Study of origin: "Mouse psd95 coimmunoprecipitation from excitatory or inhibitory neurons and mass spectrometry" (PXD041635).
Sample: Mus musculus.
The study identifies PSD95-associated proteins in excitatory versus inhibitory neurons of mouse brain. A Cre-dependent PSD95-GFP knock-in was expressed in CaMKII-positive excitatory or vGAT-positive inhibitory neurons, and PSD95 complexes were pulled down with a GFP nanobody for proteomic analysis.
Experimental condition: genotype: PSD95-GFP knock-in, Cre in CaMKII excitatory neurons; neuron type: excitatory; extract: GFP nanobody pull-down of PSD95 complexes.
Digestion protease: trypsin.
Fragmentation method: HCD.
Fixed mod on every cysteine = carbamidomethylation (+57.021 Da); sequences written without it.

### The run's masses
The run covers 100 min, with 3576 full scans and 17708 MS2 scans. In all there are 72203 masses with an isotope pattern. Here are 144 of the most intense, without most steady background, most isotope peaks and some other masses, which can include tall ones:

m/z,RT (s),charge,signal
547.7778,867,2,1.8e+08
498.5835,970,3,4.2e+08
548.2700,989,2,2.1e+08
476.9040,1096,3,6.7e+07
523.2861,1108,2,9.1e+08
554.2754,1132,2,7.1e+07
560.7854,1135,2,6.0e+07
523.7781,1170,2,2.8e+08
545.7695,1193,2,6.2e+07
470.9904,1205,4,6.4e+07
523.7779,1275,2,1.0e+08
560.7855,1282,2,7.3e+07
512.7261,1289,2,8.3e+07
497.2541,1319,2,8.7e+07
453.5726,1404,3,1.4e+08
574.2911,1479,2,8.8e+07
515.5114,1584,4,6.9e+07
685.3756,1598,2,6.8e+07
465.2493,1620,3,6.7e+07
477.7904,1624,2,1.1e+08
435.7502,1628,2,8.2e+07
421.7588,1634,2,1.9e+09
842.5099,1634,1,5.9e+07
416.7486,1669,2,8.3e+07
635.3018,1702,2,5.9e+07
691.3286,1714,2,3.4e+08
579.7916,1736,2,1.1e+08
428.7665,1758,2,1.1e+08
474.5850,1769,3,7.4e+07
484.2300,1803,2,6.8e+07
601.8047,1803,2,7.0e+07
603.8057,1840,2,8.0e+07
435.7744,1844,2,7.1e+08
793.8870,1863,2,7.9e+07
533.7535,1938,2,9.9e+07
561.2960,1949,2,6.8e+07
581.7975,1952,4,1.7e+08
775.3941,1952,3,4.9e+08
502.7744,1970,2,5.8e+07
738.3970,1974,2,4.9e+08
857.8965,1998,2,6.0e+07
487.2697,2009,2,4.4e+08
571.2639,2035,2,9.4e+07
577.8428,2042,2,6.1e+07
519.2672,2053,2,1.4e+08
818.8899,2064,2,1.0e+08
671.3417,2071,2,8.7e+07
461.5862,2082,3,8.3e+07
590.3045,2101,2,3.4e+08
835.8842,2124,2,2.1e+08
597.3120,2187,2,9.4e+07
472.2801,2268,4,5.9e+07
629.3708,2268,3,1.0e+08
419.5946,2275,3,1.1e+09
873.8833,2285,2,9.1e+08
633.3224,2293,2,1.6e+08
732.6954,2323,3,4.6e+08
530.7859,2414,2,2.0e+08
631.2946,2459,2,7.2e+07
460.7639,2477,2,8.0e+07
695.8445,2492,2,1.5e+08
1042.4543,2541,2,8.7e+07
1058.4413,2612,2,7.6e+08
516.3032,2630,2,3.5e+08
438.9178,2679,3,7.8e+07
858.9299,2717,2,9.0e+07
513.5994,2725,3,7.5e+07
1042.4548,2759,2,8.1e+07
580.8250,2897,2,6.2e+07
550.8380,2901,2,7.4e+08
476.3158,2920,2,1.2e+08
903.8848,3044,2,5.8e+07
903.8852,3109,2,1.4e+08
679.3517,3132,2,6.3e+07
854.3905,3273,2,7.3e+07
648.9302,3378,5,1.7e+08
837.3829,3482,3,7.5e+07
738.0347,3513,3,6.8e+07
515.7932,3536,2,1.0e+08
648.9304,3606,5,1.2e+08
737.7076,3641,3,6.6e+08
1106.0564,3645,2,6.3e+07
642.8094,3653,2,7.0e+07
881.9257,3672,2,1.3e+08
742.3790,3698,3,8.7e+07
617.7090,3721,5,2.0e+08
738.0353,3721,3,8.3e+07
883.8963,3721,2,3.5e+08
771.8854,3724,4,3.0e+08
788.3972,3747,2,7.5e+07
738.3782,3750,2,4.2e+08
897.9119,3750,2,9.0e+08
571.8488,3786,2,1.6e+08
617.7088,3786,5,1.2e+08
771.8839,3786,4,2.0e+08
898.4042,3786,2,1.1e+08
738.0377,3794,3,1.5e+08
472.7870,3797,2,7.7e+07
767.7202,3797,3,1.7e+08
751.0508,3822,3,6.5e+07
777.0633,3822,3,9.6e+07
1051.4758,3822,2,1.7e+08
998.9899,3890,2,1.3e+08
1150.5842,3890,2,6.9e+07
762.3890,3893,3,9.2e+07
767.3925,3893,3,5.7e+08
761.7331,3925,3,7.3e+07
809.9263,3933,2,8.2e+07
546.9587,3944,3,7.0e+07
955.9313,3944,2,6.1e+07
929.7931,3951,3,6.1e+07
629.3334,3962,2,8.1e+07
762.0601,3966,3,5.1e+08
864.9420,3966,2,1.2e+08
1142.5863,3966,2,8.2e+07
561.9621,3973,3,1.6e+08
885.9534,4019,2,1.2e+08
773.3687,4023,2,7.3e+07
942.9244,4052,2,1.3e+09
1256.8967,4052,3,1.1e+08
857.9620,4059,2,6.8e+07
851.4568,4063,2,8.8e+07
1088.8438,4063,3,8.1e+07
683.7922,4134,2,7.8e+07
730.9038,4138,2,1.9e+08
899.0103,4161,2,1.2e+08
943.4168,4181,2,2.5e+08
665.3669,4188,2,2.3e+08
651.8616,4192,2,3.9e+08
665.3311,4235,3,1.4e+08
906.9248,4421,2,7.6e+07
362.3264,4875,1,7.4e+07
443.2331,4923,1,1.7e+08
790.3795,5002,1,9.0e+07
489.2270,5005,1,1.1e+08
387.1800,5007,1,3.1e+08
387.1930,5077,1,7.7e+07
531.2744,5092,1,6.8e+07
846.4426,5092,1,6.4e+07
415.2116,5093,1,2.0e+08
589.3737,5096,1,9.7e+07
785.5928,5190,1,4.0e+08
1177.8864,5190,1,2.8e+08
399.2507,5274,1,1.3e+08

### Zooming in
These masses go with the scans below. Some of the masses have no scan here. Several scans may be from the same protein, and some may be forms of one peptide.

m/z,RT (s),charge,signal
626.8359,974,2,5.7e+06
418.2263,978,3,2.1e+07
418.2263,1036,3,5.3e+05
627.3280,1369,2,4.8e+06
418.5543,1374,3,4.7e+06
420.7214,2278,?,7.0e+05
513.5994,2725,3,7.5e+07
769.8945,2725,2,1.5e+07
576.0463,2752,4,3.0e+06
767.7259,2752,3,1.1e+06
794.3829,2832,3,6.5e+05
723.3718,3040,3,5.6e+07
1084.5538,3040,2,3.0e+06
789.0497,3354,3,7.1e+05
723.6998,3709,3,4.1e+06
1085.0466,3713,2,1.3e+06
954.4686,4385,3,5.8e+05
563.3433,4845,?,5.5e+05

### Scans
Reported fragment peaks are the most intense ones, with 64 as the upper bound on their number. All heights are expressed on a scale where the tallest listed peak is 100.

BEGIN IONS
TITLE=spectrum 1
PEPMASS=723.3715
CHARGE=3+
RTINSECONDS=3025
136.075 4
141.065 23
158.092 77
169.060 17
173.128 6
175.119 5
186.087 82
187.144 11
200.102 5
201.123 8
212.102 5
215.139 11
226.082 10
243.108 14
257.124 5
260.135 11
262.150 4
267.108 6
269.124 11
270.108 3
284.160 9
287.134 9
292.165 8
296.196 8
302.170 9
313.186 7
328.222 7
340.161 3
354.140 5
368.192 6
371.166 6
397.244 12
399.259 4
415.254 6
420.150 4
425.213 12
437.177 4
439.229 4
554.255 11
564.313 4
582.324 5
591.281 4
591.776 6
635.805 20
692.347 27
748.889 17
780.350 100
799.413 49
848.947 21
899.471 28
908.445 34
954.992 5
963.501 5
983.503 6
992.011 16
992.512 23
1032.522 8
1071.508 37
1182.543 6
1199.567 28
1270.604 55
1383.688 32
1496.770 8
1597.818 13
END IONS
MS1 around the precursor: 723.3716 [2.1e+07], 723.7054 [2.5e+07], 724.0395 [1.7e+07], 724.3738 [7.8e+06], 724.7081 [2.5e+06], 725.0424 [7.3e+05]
Likeliest peptide: NAGQTVTIIAQYKPEEYSR
Certainty: almost certain, 99%
Protein: Disks large homolog 4 (Dlg4, Q62108)
Marked peaks: {"175.119": "y1", "262.150": "y2", "425.213": "y3", "554.255": "y4", "780.350": "y6", "908.445": "y7", "1071.508": "y8", "1199.567": "y9", "1270.604": "y10", "635.805": "y10 2+", "1383.688": "y11", "692.347": "y11 2+", "1496.770": "y12", "748.889": "y12 2+", "1597.818": "y13", "799.413": "y13 2+", "848.947": "y14 2+", "899.471": "y15 2+", "963.501": "y16 2+", "992.011": "y17 2+", "186.087": "b2", "243.108": "b3", "371.166": "b4", "1182.543": "y9-NH3", "591.281": "y9-H2O 2+", "591.776": "y9-NH3 2+", "954.992": "y16-NH3 2+", "983.503": "y17-NH3 2+", "169.060": "b2-NH3", "226.082": "b3-NH3", "354.140": "b4-NH3", "158.092": "a2", "173.128": "int. TV-CO", "187.144": "int. TI-CO", "200.102": "int. AQ", "201.123": "int. TV", "215.139": "int. TI", "257.124": "int. AGQ", "269.124": "int. GQT-H2O", "284.160": "int. TVT-H2O", "287.134": "int. GQT", "292.165": "int. YK", "302.170": "int. TVT", "313.186": "int. IAQ", "328.222": "int. TII", "399.259": "int. TIIA", "415.254": "int. TVTI", "136.075": "immonium Y", "992.512": "y17 2+ isotope"}

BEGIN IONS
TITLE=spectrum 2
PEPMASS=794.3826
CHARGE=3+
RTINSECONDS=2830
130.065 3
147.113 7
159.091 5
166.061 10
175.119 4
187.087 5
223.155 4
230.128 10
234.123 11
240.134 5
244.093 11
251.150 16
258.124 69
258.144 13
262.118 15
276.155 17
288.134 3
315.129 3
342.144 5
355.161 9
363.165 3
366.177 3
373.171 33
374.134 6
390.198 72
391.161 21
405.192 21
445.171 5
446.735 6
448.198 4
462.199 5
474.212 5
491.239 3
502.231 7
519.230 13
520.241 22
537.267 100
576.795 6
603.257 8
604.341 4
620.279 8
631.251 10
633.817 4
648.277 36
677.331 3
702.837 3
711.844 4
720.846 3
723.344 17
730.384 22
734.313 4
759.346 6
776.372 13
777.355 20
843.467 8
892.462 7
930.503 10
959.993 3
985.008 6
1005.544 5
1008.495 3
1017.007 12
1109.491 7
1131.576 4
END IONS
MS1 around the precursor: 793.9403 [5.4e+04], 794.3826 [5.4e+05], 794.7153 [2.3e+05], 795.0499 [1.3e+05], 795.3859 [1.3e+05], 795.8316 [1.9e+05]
Likeliest peptide: IHDLREQLM[+15.9949]NSSLGS[+79.9663]GTASLR
Certainty: highly likely, 95%
Protein: Disks large homolog 4 (Dlg4, Q62108)
Marked peaks: {"175.119": "y1", "604.341": "y6", "251.150": "b2", "366.177": "b3", "240.134": "b4 2+", "892.462": "b7", "446.735": "b7 2+", "1005.544": "b8", "576.795": "b9 2+", "633.817": "b10 2+", "677.331": "b11 2+", "720.846": "b12 2+", "730.384": "y8-H3PO4", "843.467": "y9-H3PO4", "930.503": "y10-H3PO4", "1131.576": "y12-H3PO4", "1017.007": "y19-H3PO4 2+", "711.844": "b12-H2O 2+", "223.155": "a2"}

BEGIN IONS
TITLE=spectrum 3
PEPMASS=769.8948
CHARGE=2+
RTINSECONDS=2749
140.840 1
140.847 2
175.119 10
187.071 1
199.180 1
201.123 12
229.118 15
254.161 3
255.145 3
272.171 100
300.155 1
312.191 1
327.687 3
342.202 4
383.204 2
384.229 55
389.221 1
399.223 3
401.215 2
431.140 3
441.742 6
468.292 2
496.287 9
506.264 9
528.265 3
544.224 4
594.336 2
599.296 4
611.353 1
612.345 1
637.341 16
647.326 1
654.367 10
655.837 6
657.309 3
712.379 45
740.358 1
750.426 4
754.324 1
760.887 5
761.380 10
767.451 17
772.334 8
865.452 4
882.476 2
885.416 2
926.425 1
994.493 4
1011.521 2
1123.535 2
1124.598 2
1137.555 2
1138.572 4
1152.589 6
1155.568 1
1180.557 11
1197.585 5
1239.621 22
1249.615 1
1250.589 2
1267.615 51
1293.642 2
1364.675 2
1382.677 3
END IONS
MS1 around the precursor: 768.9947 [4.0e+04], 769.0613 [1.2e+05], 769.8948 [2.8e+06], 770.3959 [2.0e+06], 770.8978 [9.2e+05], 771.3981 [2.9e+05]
Likeliest peptide: DLLGEEDIPREPR
Certainty: almost certain, 99%
Protein: Disks large homolog 4 (Dlg4, Q62108)
Marked peaks: {"175.119": "y1", "272.171": "y2", "401.215": "y3", "654.367": "y5", "767.451": "y6", "384.229": "y6 2+", "882.476": "y7", "441.742": "y7 2+", "1011.521": "y8", "506.264": "y8 2+", "1197.585": "y10", "599.296": "y10 2+", "655.837": "y11 2+", "712.379": "y12 2+", "229.118": "b2", "342.202": "b3", "399.223": "b4", "528.265": "b5", "657.309": "b6", "772.334": "b7", "885.416": "b8", "1138.572": "b10", "1267.615": "b11", "1364.675": "b12", "254.161": "y2-H2O", "255.145": "y2-NH3", "383.204": "y3-H2O", "637.341": "y5-NH3", "750.426": "y6-NH3", "865.452": "y7-NH3", "994.493": "y8-NH3", "1123.535": "y9-NH3", "1180.557": "y10-NH3", "1293.642": "y11-NH3", "647.326": "y11-NH3 2+", "754.324": "b7-H2O", "1249.615": "b11-H2O", "1250.589": "b11-NH3", "201.123": "a2", "1239.621": "a11", "760.887": "precursor-H2O 2+", "761.380": "precursor-NH3 2+", "187.071": "int. GE", "300.155": "int. LGE", "431.140": "int. GEED", "496.287": "int. IPRE"}

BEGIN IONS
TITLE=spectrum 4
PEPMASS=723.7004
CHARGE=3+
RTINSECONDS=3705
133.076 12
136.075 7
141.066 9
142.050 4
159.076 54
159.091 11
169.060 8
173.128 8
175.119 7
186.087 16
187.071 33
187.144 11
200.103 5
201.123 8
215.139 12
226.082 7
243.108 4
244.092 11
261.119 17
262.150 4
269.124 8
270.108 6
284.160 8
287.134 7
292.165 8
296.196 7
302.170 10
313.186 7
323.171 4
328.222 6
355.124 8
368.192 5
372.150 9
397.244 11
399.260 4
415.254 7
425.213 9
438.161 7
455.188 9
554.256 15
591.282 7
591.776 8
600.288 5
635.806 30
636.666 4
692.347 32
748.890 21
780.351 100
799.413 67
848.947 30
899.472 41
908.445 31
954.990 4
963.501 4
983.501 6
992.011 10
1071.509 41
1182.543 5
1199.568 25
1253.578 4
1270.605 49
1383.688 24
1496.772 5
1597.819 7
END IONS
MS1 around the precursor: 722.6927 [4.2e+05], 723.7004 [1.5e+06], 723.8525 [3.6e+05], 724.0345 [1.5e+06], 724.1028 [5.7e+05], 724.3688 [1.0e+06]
Against scan 1, the neutral mass is about 0.99 Da heavier. Recurring here: scan 1's y11 2+, y12, y12 2+, y13, y13 2+, y14 2+, y16 2+ and y17 2+. Moved by the same mass: scan 1's b2 to 187.071, b3 to 244.092, b4 to 372.150.
Likeliest peptide: N[+0.9840]AGQTVTIIAQYKPEEYSR
Certainty: more likely than not, 65%
Lower-ranked matches: NAGQTVTIIAQYKPEEYSR at M+1 [less likely, 15%]; NAGQ[+0.9840]TVTIIAQYKPEEYSR [less likely, 10%]
Protein: Disks large homolog 4 (Dlg4, Q62108)
Marked peaks for the first candidate: {"175.119": "y1", "262.150": "y2", "425.213": "y3", "554.256": "y4", "780.351": "y6", "908.445": "y7", "1071.509": "y8", "1199.568": "y9", "600.288": "y9 2+", "1270.605": "y10", "635.806": "y10 2+", "1383.688": "y11", "692.347": "y11 2+", "1496.772": "y12", "748.890": "y12 2+", "1597.819": "y13", "799.413": "y13 2+", "848.947": "y14 2+", "963.501": "y16 2+", "992.011": "y17 2+", "187.071": "b2", "244.092": "b3", "372.150": "b4", "1182.543": "y9-NH3", "591.282": "y9-H2O 2+", "591.776": "y9-NH3 2+", "1253.578": "y10-NH3", "954.990": "y16-NH3 2+", "983.501": "y17-NH3 2+", "169.060": "b2-H2O", "226.082": "b3-H2O", "355.124": "b4-NH3", "455.188": "b5-H2O", "159.076": "a2", "173.128": "int. TV-CO", "186.087": "int. GQ", "187.144": "int. TI-CO", "200.103": "int. AQ", "201.123": "int. TV", "215.139": "int. TI", "269.124": "int. GQT-H2O", "284.160": "int. TVT-H2O", "287.134": "int. GQT", "292.165": "int. YK", "302.170": "int. TVT", "313.186": "int. IAQ", "328.222": "int. TII", "399.260": "int. TIIA", "415.254": "int. TVTI", "136.075": "immonium Y"}

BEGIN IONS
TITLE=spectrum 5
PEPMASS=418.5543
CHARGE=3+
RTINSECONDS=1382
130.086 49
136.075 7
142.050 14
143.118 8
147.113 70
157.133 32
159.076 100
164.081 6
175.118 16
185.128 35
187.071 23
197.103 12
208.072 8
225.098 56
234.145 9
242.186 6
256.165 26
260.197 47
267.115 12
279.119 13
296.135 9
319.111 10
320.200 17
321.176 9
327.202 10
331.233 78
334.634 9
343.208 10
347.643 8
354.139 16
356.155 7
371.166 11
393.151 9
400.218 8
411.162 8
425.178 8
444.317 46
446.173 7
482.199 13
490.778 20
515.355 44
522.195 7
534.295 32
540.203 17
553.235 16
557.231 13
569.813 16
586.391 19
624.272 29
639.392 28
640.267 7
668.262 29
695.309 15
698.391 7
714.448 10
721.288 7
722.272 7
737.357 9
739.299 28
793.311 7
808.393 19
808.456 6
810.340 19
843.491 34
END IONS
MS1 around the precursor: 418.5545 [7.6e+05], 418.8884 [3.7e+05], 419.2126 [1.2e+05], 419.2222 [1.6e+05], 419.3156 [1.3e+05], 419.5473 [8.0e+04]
Likeliest peptide: N[+0.9840]ASHEQAAIALK
Certainty: almost certain, 99%
Protein: Disks large homolog 4 (Dlg4, Q62108)
Marked peaks: {"147.113": "y1", "260.197": "y2", "331.233": "y3", "444.317": "y4", "515.355": "y5", "586.391": "y6", "714.448": "y7", "843.491": "y8", "490.778": "y9 2+", "534.295": "y10 2+", "569.813": "y11 2+", "187.071": "b2", "411.162": "b4", "540.203": "b5", "668.262": "b6", "334.634": "b6 2+", "739.299": "b7", "810.340": "b8", "130.086": "y1-NH3", "242.186": "y2-H2O", "393.151": "b4-H2O", "522.195": "b5-H2O", "721.288": "b7-H2O", "722.272": "b7-NH3", "793.311": "b8-NH3", "159.076": "a2", "640.267": "a6", "157.133": "int. AI-CO", "185.128": "int. AI", "197.103": "int. SH-CO", "225.098": "int. SH", "256.165": "int. AAI", "296.135": "int. ASH", "327.202": "int. AAIA", "354.139": "int. SHE", "425.178": "int. ASHE", "482.199": "int. SHEQ"}

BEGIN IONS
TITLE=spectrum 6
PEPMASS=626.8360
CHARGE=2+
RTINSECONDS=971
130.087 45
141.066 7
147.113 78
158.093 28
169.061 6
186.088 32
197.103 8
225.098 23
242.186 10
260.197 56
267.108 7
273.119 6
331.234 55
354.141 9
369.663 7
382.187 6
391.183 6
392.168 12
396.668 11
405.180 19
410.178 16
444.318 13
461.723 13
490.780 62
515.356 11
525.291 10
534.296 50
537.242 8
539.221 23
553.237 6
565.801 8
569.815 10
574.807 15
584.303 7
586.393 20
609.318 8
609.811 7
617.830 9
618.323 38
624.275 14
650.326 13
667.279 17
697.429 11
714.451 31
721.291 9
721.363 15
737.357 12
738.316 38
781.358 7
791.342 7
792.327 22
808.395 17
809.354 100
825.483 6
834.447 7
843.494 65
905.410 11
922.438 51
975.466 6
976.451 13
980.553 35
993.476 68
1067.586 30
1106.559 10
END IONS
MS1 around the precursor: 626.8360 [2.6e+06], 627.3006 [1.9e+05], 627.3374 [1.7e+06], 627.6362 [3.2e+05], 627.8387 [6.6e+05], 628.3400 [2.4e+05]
Relative to scan 5, this peptide measures about 0.98 Da lighter. The peaks in common include that scan's y4, y5, y6, y7, y8, y9 2+, y10 2+ and y11 2+. Moved by the same mass: scan 5's b2 to 186.088, b4 to 410.178, b5 to 539.221, b6 to 667.279, b7 to 738.316.
Likeliest peptide: NASHEQAAIALK
Certainty: almost certain, 99%
Protein: Disks large homolog 4 (Dlg4, Q62108)
Marked peaks: {"147.113": "y1", "260.197": "y2", "331.234": "y3", "444.318": "y4", "515.356": "y5", "586.393": "y6", "714.451": "y7", "843.494": "y8", "980.553": "y9", "490.780": "y9 2+", "1067.586": "y10", "534.296": "y10 2+", "569.815": "y11 2+", "186.088": "b2", "273.119": "b3", "410.178": "b4", "539.221": "b5", "667.279": "b6", "738.316": "b7", "369.663": "b7 2+", "809.354": "b8", "405.180": "b8 2+", "922.438": "b9", "461.723": "b9 2+", "993.476": "b10", "1106.559": "b11", "130.087": "y1-NH3", "242.186": "y2-H2O", "697.429": "y7-NH3", "825.483": "y8-H2O", "525.291": "y10-H2O 2+", "169.061": "b2-NH3", "392.168": "b4-H2O", "721.291": "b7-NH3", "791.342": "b8-H2O", "792.327": "b8-NH3", "396.668": "b8-NH3 2+", "905.410": "b9-NH3", "975.466": "b10-H2O", "976.451": "b10-NH3", "158.093": "a2", "382.187": "a4", "781.358": "a8", "617.830": "precursor-H2O 2+", "618.323": "precursor-NH3 2+", "197.103": "int. SH-CO", "225.098": "int. SH", "267.108": "int. HE", "354.141": "int. SHE"}

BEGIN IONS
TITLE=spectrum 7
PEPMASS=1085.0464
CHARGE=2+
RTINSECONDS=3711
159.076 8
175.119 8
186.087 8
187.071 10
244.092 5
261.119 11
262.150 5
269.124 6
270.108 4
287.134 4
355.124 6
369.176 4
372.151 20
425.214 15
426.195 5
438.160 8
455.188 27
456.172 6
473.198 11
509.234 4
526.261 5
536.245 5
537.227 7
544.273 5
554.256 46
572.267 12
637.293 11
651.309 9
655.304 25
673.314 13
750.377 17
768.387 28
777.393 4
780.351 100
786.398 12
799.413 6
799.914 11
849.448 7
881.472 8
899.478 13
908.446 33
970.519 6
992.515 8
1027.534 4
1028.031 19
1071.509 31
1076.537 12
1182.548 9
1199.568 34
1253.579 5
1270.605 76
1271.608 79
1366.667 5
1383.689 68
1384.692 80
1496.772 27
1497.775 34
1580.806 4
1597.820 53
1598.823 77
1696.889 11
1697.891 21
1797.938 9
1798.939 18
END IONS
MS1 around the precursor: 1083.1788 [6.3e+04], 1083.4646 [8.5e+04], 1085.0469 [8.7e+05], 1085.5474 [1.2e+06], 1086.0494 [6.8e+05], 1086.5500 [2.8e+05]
Compared with scan 1, this peptide measures about 0.99 Da heavier. Shared peaks include that scan's y7, y8, y9, y10, y11, y12, y13 and y13 2+. Moved by the same mass: that scan's b2 to 187.071, b3 to 244.092, b4 to 372.151.
Likeliest peptide: N[+0.9840]AGQTVTIIAQYKPEEYSR
Certainty: highly likely, 90%
Protein: Disks large homolog 4 (Dlg4, Q62108)
Marked peaks: {"175.119": "y1", "262.150": "y2", "425.214": "y3", "554.256": "y4", "780.351": "y6", "908.446": "y7", "1071.509": "y8", "1199.568": "y9", "1270.605": "y10", "1383.689": "y11", "1496.772": "y12", "1597.820": "y13", "799.413": "y13 2+", "1696.889": "y14", "1797.938": "y15", "1027.534": "y18 2+", "187.071": "b2", "244.092": "b3", "372.151": "b4", "473.198": "b5", "572.267": "b6", "673.314": "b7", "786.398": "b8", "899.478": "b9", "970.519": "b10", "536.245": "y4-H2O", "537.227": "y4-NH3", "1182.548": "y9-NH3", "1253.579": "y10-NH3", "1366.667": "y11-NH3", "1580.806": "y13-NH3", "355.124": "b4-NH3", "455.188": "b5-H2O", "456.172": "b5-NH3", "655.304": "b7-H2O", "768.387": "b8-H2O", "881.472": "b9-H2O", "159.076": "a2", "544.273": "a6", "1076.537": "precursor-NH3 2+", "186.087": "int. GQ", "269.124": "int. GQT-H2O", "287.134": "int. GQT", "799.914": "y13 2+ isotope", "1271.608": "y10 isotope", "1384.692": "y11 isotope", "1497.775": "y12 isotope", "1598.823": "y13 isotope", "1697.891": "y14 isotope", "1798.939": "y15 isotope"}

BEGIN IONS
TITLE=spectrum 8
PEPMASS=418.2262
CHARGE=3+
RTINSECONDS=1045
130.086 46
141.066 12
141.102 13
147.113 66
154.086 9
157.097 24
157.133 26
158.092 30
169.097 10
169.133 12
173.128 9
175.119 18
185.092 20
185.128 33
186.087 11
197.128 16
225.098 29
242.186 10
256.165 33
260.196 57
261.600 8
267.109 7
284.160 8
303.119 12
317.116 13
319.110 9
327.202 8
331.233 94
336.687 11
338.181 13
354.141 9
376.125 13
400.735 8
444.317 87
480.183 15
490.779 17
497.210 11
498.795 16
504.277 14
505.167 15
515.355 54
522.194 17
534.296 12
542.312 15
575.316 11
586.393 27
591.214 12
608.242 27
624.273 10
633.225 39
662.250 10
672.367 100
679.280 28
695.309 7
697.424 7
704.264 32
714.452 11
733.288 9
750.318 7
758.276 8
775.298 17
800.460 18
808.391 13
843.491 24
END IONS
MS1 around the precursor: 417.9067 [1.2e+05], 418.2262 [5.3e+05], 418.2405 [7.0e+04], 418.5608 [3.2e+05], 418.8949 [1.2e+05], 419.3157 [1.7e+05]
Same neutral mass as scan 6, in a different charge state. The peaks in common include that scan's y3, y4, y5, y6, y7, y8, y9 2+ and y10 2+.
Likeliest peptide: NASHEQAAIALK
Certainty: almost certain, 99%
Protein: Disks large homolog 4 (Dlg4, Q62108)
Marked peaks: {"147.113": "y1", "260.196": "y2", "331.233": "y3", "444.317": "y4", "515.355": "y5", "586.393": "y6", "714.452": "y7", "843.491": "y8", "490.779": "y9 2+", "534.296": "y10 2+", "186.087": "b2", "130.086": "y1-NH3", "242.186": "y2-H2O", "697.424": "y7-NH3", "522.194": "b5-NH3", "261.600": "b5-NH3 2+", "158.092": "a2", "157.133": "int. AI-CO", "185.128": "int. AI", "225.098": "int. SH", "256.165": "int. AAI", "267.109": "int. HE", "327.202": "int. AAIA", "354.141": "int. SHE"}

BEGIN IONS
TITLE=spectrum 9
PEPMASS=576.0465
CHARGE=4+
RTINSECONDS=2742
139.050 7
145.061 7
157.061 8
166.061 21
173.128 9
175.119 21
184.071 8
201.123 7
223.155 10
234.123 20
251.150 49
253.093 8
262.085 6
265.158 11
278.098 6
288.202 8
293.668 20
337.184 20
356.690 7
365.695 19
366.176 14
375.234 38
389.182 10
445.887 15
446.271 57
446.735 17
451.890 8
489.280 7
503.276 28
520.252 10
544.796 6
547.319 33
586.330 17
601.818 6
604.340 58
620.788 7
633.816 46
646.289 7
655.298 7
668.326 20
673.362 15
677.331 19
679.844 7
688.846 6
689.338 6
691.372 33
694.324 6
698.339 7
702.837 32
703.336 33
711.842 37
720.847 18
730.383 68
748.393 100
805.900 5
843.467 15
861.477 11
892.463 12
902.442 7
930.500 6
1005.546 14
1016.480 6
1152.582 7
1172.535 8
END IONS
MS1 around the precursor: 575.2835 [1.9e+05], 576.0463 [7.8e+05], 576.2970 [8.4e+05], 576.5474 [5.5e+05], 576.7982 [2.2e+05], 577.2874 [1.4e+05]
Against scan 2, the neutral mass is about 79.97 Da lighter. Recurring here: scan 2's b7, b7 2+, b8, b10 2+, b11 2+, b12 2+, y1 and y6.
Likeliest peptide: IHDLREQLM[+15.9949]NSSLGSGTASLR
Certainty: almost certain, 99%
Protein: Disks large homolog 4 (Dlg4, Q62108)
Marked peaks: {"175.119": "y1", "288.202": "y2", "375.234": "y3", "446.271": "y4", "547.319": "y5", "604.340": "y6", "691.372": "y7", "748.393": "y8", "861.477": "y9", "251.150": "b2", "366.176": "b3", "892.463": "b7", "446.735": "b7 2+", "1005.546": "b8", "503.276": "b8 2+", "1152.582": "b9", "633.816": "b10 2+", "677.331": "b11 2+", "451.890": "b11 3+", "720.847": "b12 2+", "805.900": "b14 2+", "265.158": "y5-H2O 2+", "586.330": "y6-H2O", "293.668": "y6-H2O 2+", "673.362": "y7-H2O", "337.184": "y7-H2O 2+", "730.383": "y8-H2O", "365.695": "y8-H2O 2+", "843.467": "y9-H2O", "930.500": "y10-H2O", "668.326": "b11-H2O 2+", "711.842": "b12-H2O 2+", "223.155": "a2", "145.061": "int. GS", "173.128": "int. SL-CO", "201.123": "int. SL", "253.093": "int. HD", "262.085": "int. M[+15.9949]N", "389.182": "int. QLM[+15.9949]"}

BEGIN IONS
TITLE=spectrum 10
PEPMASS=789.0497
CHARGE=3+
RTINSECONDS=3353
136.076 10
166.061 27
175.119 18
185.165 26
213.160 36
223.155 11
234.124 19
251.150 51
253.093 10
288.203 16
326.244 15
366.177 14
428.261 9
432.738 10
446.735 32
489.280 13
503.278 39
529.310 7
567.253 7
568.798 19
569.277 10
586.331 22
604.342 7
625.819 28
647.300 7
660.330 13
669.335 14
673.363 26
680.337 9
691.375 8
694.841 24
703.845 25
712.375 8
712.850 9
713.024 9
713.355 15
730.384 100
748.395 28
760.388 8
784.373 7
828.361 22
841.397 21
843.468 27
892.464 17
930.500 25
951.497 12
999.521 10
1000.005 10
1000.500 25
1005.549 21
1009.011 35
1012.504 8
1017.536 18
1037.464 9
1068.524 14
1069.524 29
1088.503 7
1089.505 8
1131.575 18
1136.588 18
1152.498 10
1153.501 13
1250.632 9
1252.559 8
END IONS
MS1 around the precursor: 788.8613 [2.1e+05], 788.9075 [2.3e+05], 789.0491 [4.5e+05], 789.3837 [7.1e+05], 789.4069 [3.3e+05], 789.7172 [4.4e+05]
Against scan 2, the neutral mass is about 16.00 Da lighter. The peaks in common include scan 2's b2, b3, b7, b7 2+, b8 and y1. Shifted by that mass, divided by the ion's charge: scan 2's b9 2+ to 568.798, b10 2+ to 625.819, b11 2+ to 669.335, b12 2+ to 712.850.
Likeliest peptide: IHDLREQLMNSSLGSGTAS[+79.9663]LR
Certainty: highly likely, 90%
Protein: Disks large homolog 4 (Dlg4, Q62108)
Marked peaks: {"175.119": "y1", "288.203": "y2", "828.361": "y8", "251.150": "b2", "366.177": "b3", "892.464": "b7", "446.735": "b7 2+", "1005.549": "b8", "503.278": "b8 2+", "1136.588": "b9", "568.798": "b9 2+", "1250.632": "b10", "625.819": "b10 2+", "669.335": "b11 2+", "712.850": "b12 2+", "428.261": "y4-H3PO4", "529.310": "y5-H3PO4", "586.331": "y6-H3PO4", "673.363": "y7-H3PO4", "730.384": "y8-H3PO4", "843.468": "y9-H3PO4", "930.500": "y10-H3PO4", "1017.536": "y11-H3PO4", "1131.575": "y12-H3PO4", "951.497": "y18-H3PO4 2+", "1009.011": "y19-H3PO4 2+", "660.330": "b11-H2O 2+", "703.845": "b12-H2O 2+", "760.388": "b13-H2O 2+", "223.155": "a2", "253.093": "int. HD", "713.355": "b12 2+ isotope"}

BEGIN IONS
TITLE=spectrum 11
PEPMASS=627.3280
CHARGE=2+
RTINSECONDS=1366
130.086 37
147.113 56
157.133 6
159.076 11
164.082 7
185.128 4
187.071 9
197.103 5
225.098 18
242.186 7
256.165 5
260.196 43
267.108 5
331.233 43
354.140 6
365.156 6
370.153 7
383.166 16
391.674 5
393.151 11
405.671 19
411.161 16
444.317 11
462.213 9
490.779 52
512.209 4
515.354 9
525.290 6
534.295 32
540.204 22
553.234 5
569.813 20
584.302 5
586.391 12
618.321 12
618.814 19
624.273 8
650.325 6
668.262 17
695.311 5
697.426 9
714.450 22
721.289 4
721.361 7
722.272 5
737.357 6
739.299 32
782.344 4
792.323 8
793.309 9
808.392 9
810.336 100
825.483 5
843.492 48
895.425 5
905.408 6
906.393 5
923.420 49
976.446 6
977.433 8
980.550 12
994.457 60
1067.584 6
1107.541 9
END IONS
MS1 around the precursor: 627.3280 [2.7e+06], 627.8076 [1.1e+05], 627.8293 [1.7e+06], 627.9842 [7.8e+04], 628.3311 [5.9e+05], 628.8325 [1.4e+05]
Same neutral mass as scan 5, in a different charge state and at about the same time. Shared peaks include scan 5's y4, y5, y6, y7, y8, y9 2+, y10 2+ and y11 2+.
Likeliest peptide: N[+0.9840]ASHEQAAIALK
Certainty: almost certain, 99%
Protein: Disks large homolog 4 (Dlg4, Q62108)
Marked peaks: {"147.113": "y1", "260.196": "y2", "331.233": "y3", "444.317": "y4", "515.354": "y5", "586.391": "y6", "714.450": "y7", "843.492": "y8", "980.550": "y9", "490.779": "y9 2+", "1067.584": "y10", "534.295": "y10 2+", "569.813": "y11 2+", "187.071": "b2", "411.161": "b4", "540.204": "b5", "668.262": "b6", "739.299": "b7", "370.153": "b7 2+", "810.336": "b8", "405.671": "b8 2+", "923.420": "b9", "462.213": "b9 2+", "994.457": "b10", "1107.541": "b11", "130.086": "y1-NH3", "242.186": "y2-H2O", "697.426": "y7-NH3", "825.483": "y8-H2O", "525.290": "y10-H2O 2+", "393.151": "b4-H2O", "721.289": "b7-H2O", "722.272": "b7-NH3", "792.323": "b8-H2O", "793.309": "b8-NH3", "905.408": "b9-H2O", "906.393": "b9-NH3", "976.446": "b10-H2O", "977.433": "b10-NH3", "159.076": "a2", "383.166": "a4", "512.209": "a5", "782.344": "a8", "895.425": "a9", "618.321": "precursor-H2O 2+", "618.814": "precursor-NH3 2+", "157.133": "int. AI-CO", "185.128": "int. AI", "197.103": "int. SH-CO", "225.098": "int. SH", "256.165": "int. AAI", "267.108": "int. HE", "354.140": "int. SHE"}

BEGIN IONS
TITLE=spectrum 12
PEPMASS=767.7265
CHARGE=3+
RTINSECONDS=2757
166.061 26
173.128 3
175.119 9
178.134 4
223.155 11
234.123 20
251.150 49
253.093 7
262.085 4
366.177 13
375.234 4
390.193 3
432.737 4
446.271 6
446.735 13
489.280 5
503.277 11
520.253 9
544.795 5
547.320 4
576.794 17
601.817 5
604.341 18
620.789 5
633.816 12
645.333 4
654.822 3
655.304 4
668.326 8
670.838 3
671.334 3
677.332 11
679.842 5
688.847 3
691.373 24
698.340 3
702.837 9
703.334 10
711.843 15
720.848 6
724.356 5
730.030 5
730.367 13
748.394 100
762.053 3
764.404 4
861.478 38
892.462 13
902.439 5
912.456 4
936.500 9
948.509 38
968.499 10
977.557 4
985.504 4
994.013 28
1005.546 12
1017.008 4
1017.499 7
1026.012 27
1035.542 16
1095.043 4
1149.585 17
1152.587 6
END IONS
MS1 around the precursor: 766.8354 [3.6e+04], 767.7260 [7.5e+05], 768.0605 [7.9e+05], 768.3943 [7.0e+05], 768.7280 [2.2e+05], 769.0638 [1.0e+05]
The same neutral mass as scan 9, at another charge and at about the same time. Shared peaks include scan 9's y1, y3, y4, y5, y6, y7, y8 and y9.
Likeliest peptide: IHDLREQLM[+15.9949]NSSLGSGTASLR
Certainty: almost certain, 99%
Protein: Disks large homolog 4 (Dlg4, Q62108)
Marked peaks: {"175.119": "y1", "375.234": "y3", "446.271": "y4", "547.320": "y5", "604.341": "y6", "691.373": "y7", "748.394": "y8", "861.478": "y9", "948.509": "y10", "1035.542": "y11", "1149.585": "y12", "968.499": "y18 2+", "1026.012": "y19 2+", "730.030": "y20 3+", "251.150": "b2", "366.177": "b3", "764.404": "b6", "892.462": "b7", "446.735": "b7 2+", "1005.546": "b8", "503.277": "b8 2+", "1152.587": "b9", "576.794": "b9 2+", "633.816": "b10 2+", "677.332": "b11 2+", "720.848": "b12 2+", "936.500": "y18-CH4SO 2+", "994.013": "y19-CH4SO 2+", "1017.008": "y19-H2O 2+", "1017.499": "y19-NH3 2+", "668.326": "b11-H2O 2+", "711.843": "b12-H2O 2+", "223.155": "a2", "977.557": "a8", "762.053": "precursor-NH3 3+", "253.093": "int. HD", "262.085": "int. M[+15.9949]N", "730.367": "y20 3+ isotope"}

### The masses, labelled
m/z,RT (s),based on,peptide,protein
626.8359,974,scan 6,NASHEQAAIALK,Dlg4
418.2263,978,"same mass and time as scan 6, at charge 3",NASHEQAAIALK,Dlg4
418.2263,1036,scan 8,NASHEQAAIALK,Dlg4
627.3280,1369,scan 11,N[+0.9840]ASHEQAAIALK,Dlg4
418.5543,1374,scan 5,N[+0.9840]ASHEQAAIALK,Dlg4
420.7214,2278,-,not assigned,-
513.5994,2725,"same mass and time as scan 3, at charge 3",DLLGEEDIPREPR,Dlg4
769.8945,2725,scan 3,DLLGEEDIPREPR,Dlg4
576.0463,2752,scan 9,IHDLREQLM[+15.9949]NSSLGSGTASLR,Dlg4
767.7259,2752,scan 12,IHDLREQLM[+15.9949]NSSLGSGTASLR,Dlg4
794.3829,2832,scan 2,IHDLREQLM[+15.9949]NSSLGS[+79.9663]GTASLR,Dlg4
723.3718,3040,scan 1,NAGQTVTIIAQYKPEEYSR,Dlg4
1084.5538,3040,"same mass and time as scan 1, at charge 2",NAGQTVTIIAQYKPEEYSR,Dlg4
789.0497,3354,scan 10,IHDLREQLMNSSLGSGTAS[+79.9663]LR,Dlg4
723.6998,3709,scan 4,N[+0.9840]AGQTVTIIAQYKPEEYSR (modification uncertain),Dlg4
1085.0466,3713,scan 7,N[+0.9840]AGQTVTIIAQYKPEEYSR,Dlg4
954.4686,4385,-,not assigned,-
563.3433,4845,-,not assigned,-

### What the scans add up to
- Scans 1, 2, 3, 4, 5, 6, 7, 8, 9, 10, 11 and 12: 4 peptides of Disks large homolog 4 (Dlg4, Q62108). These scans cover residues 300-312, 369-399 and 404-424 of its 724 residues.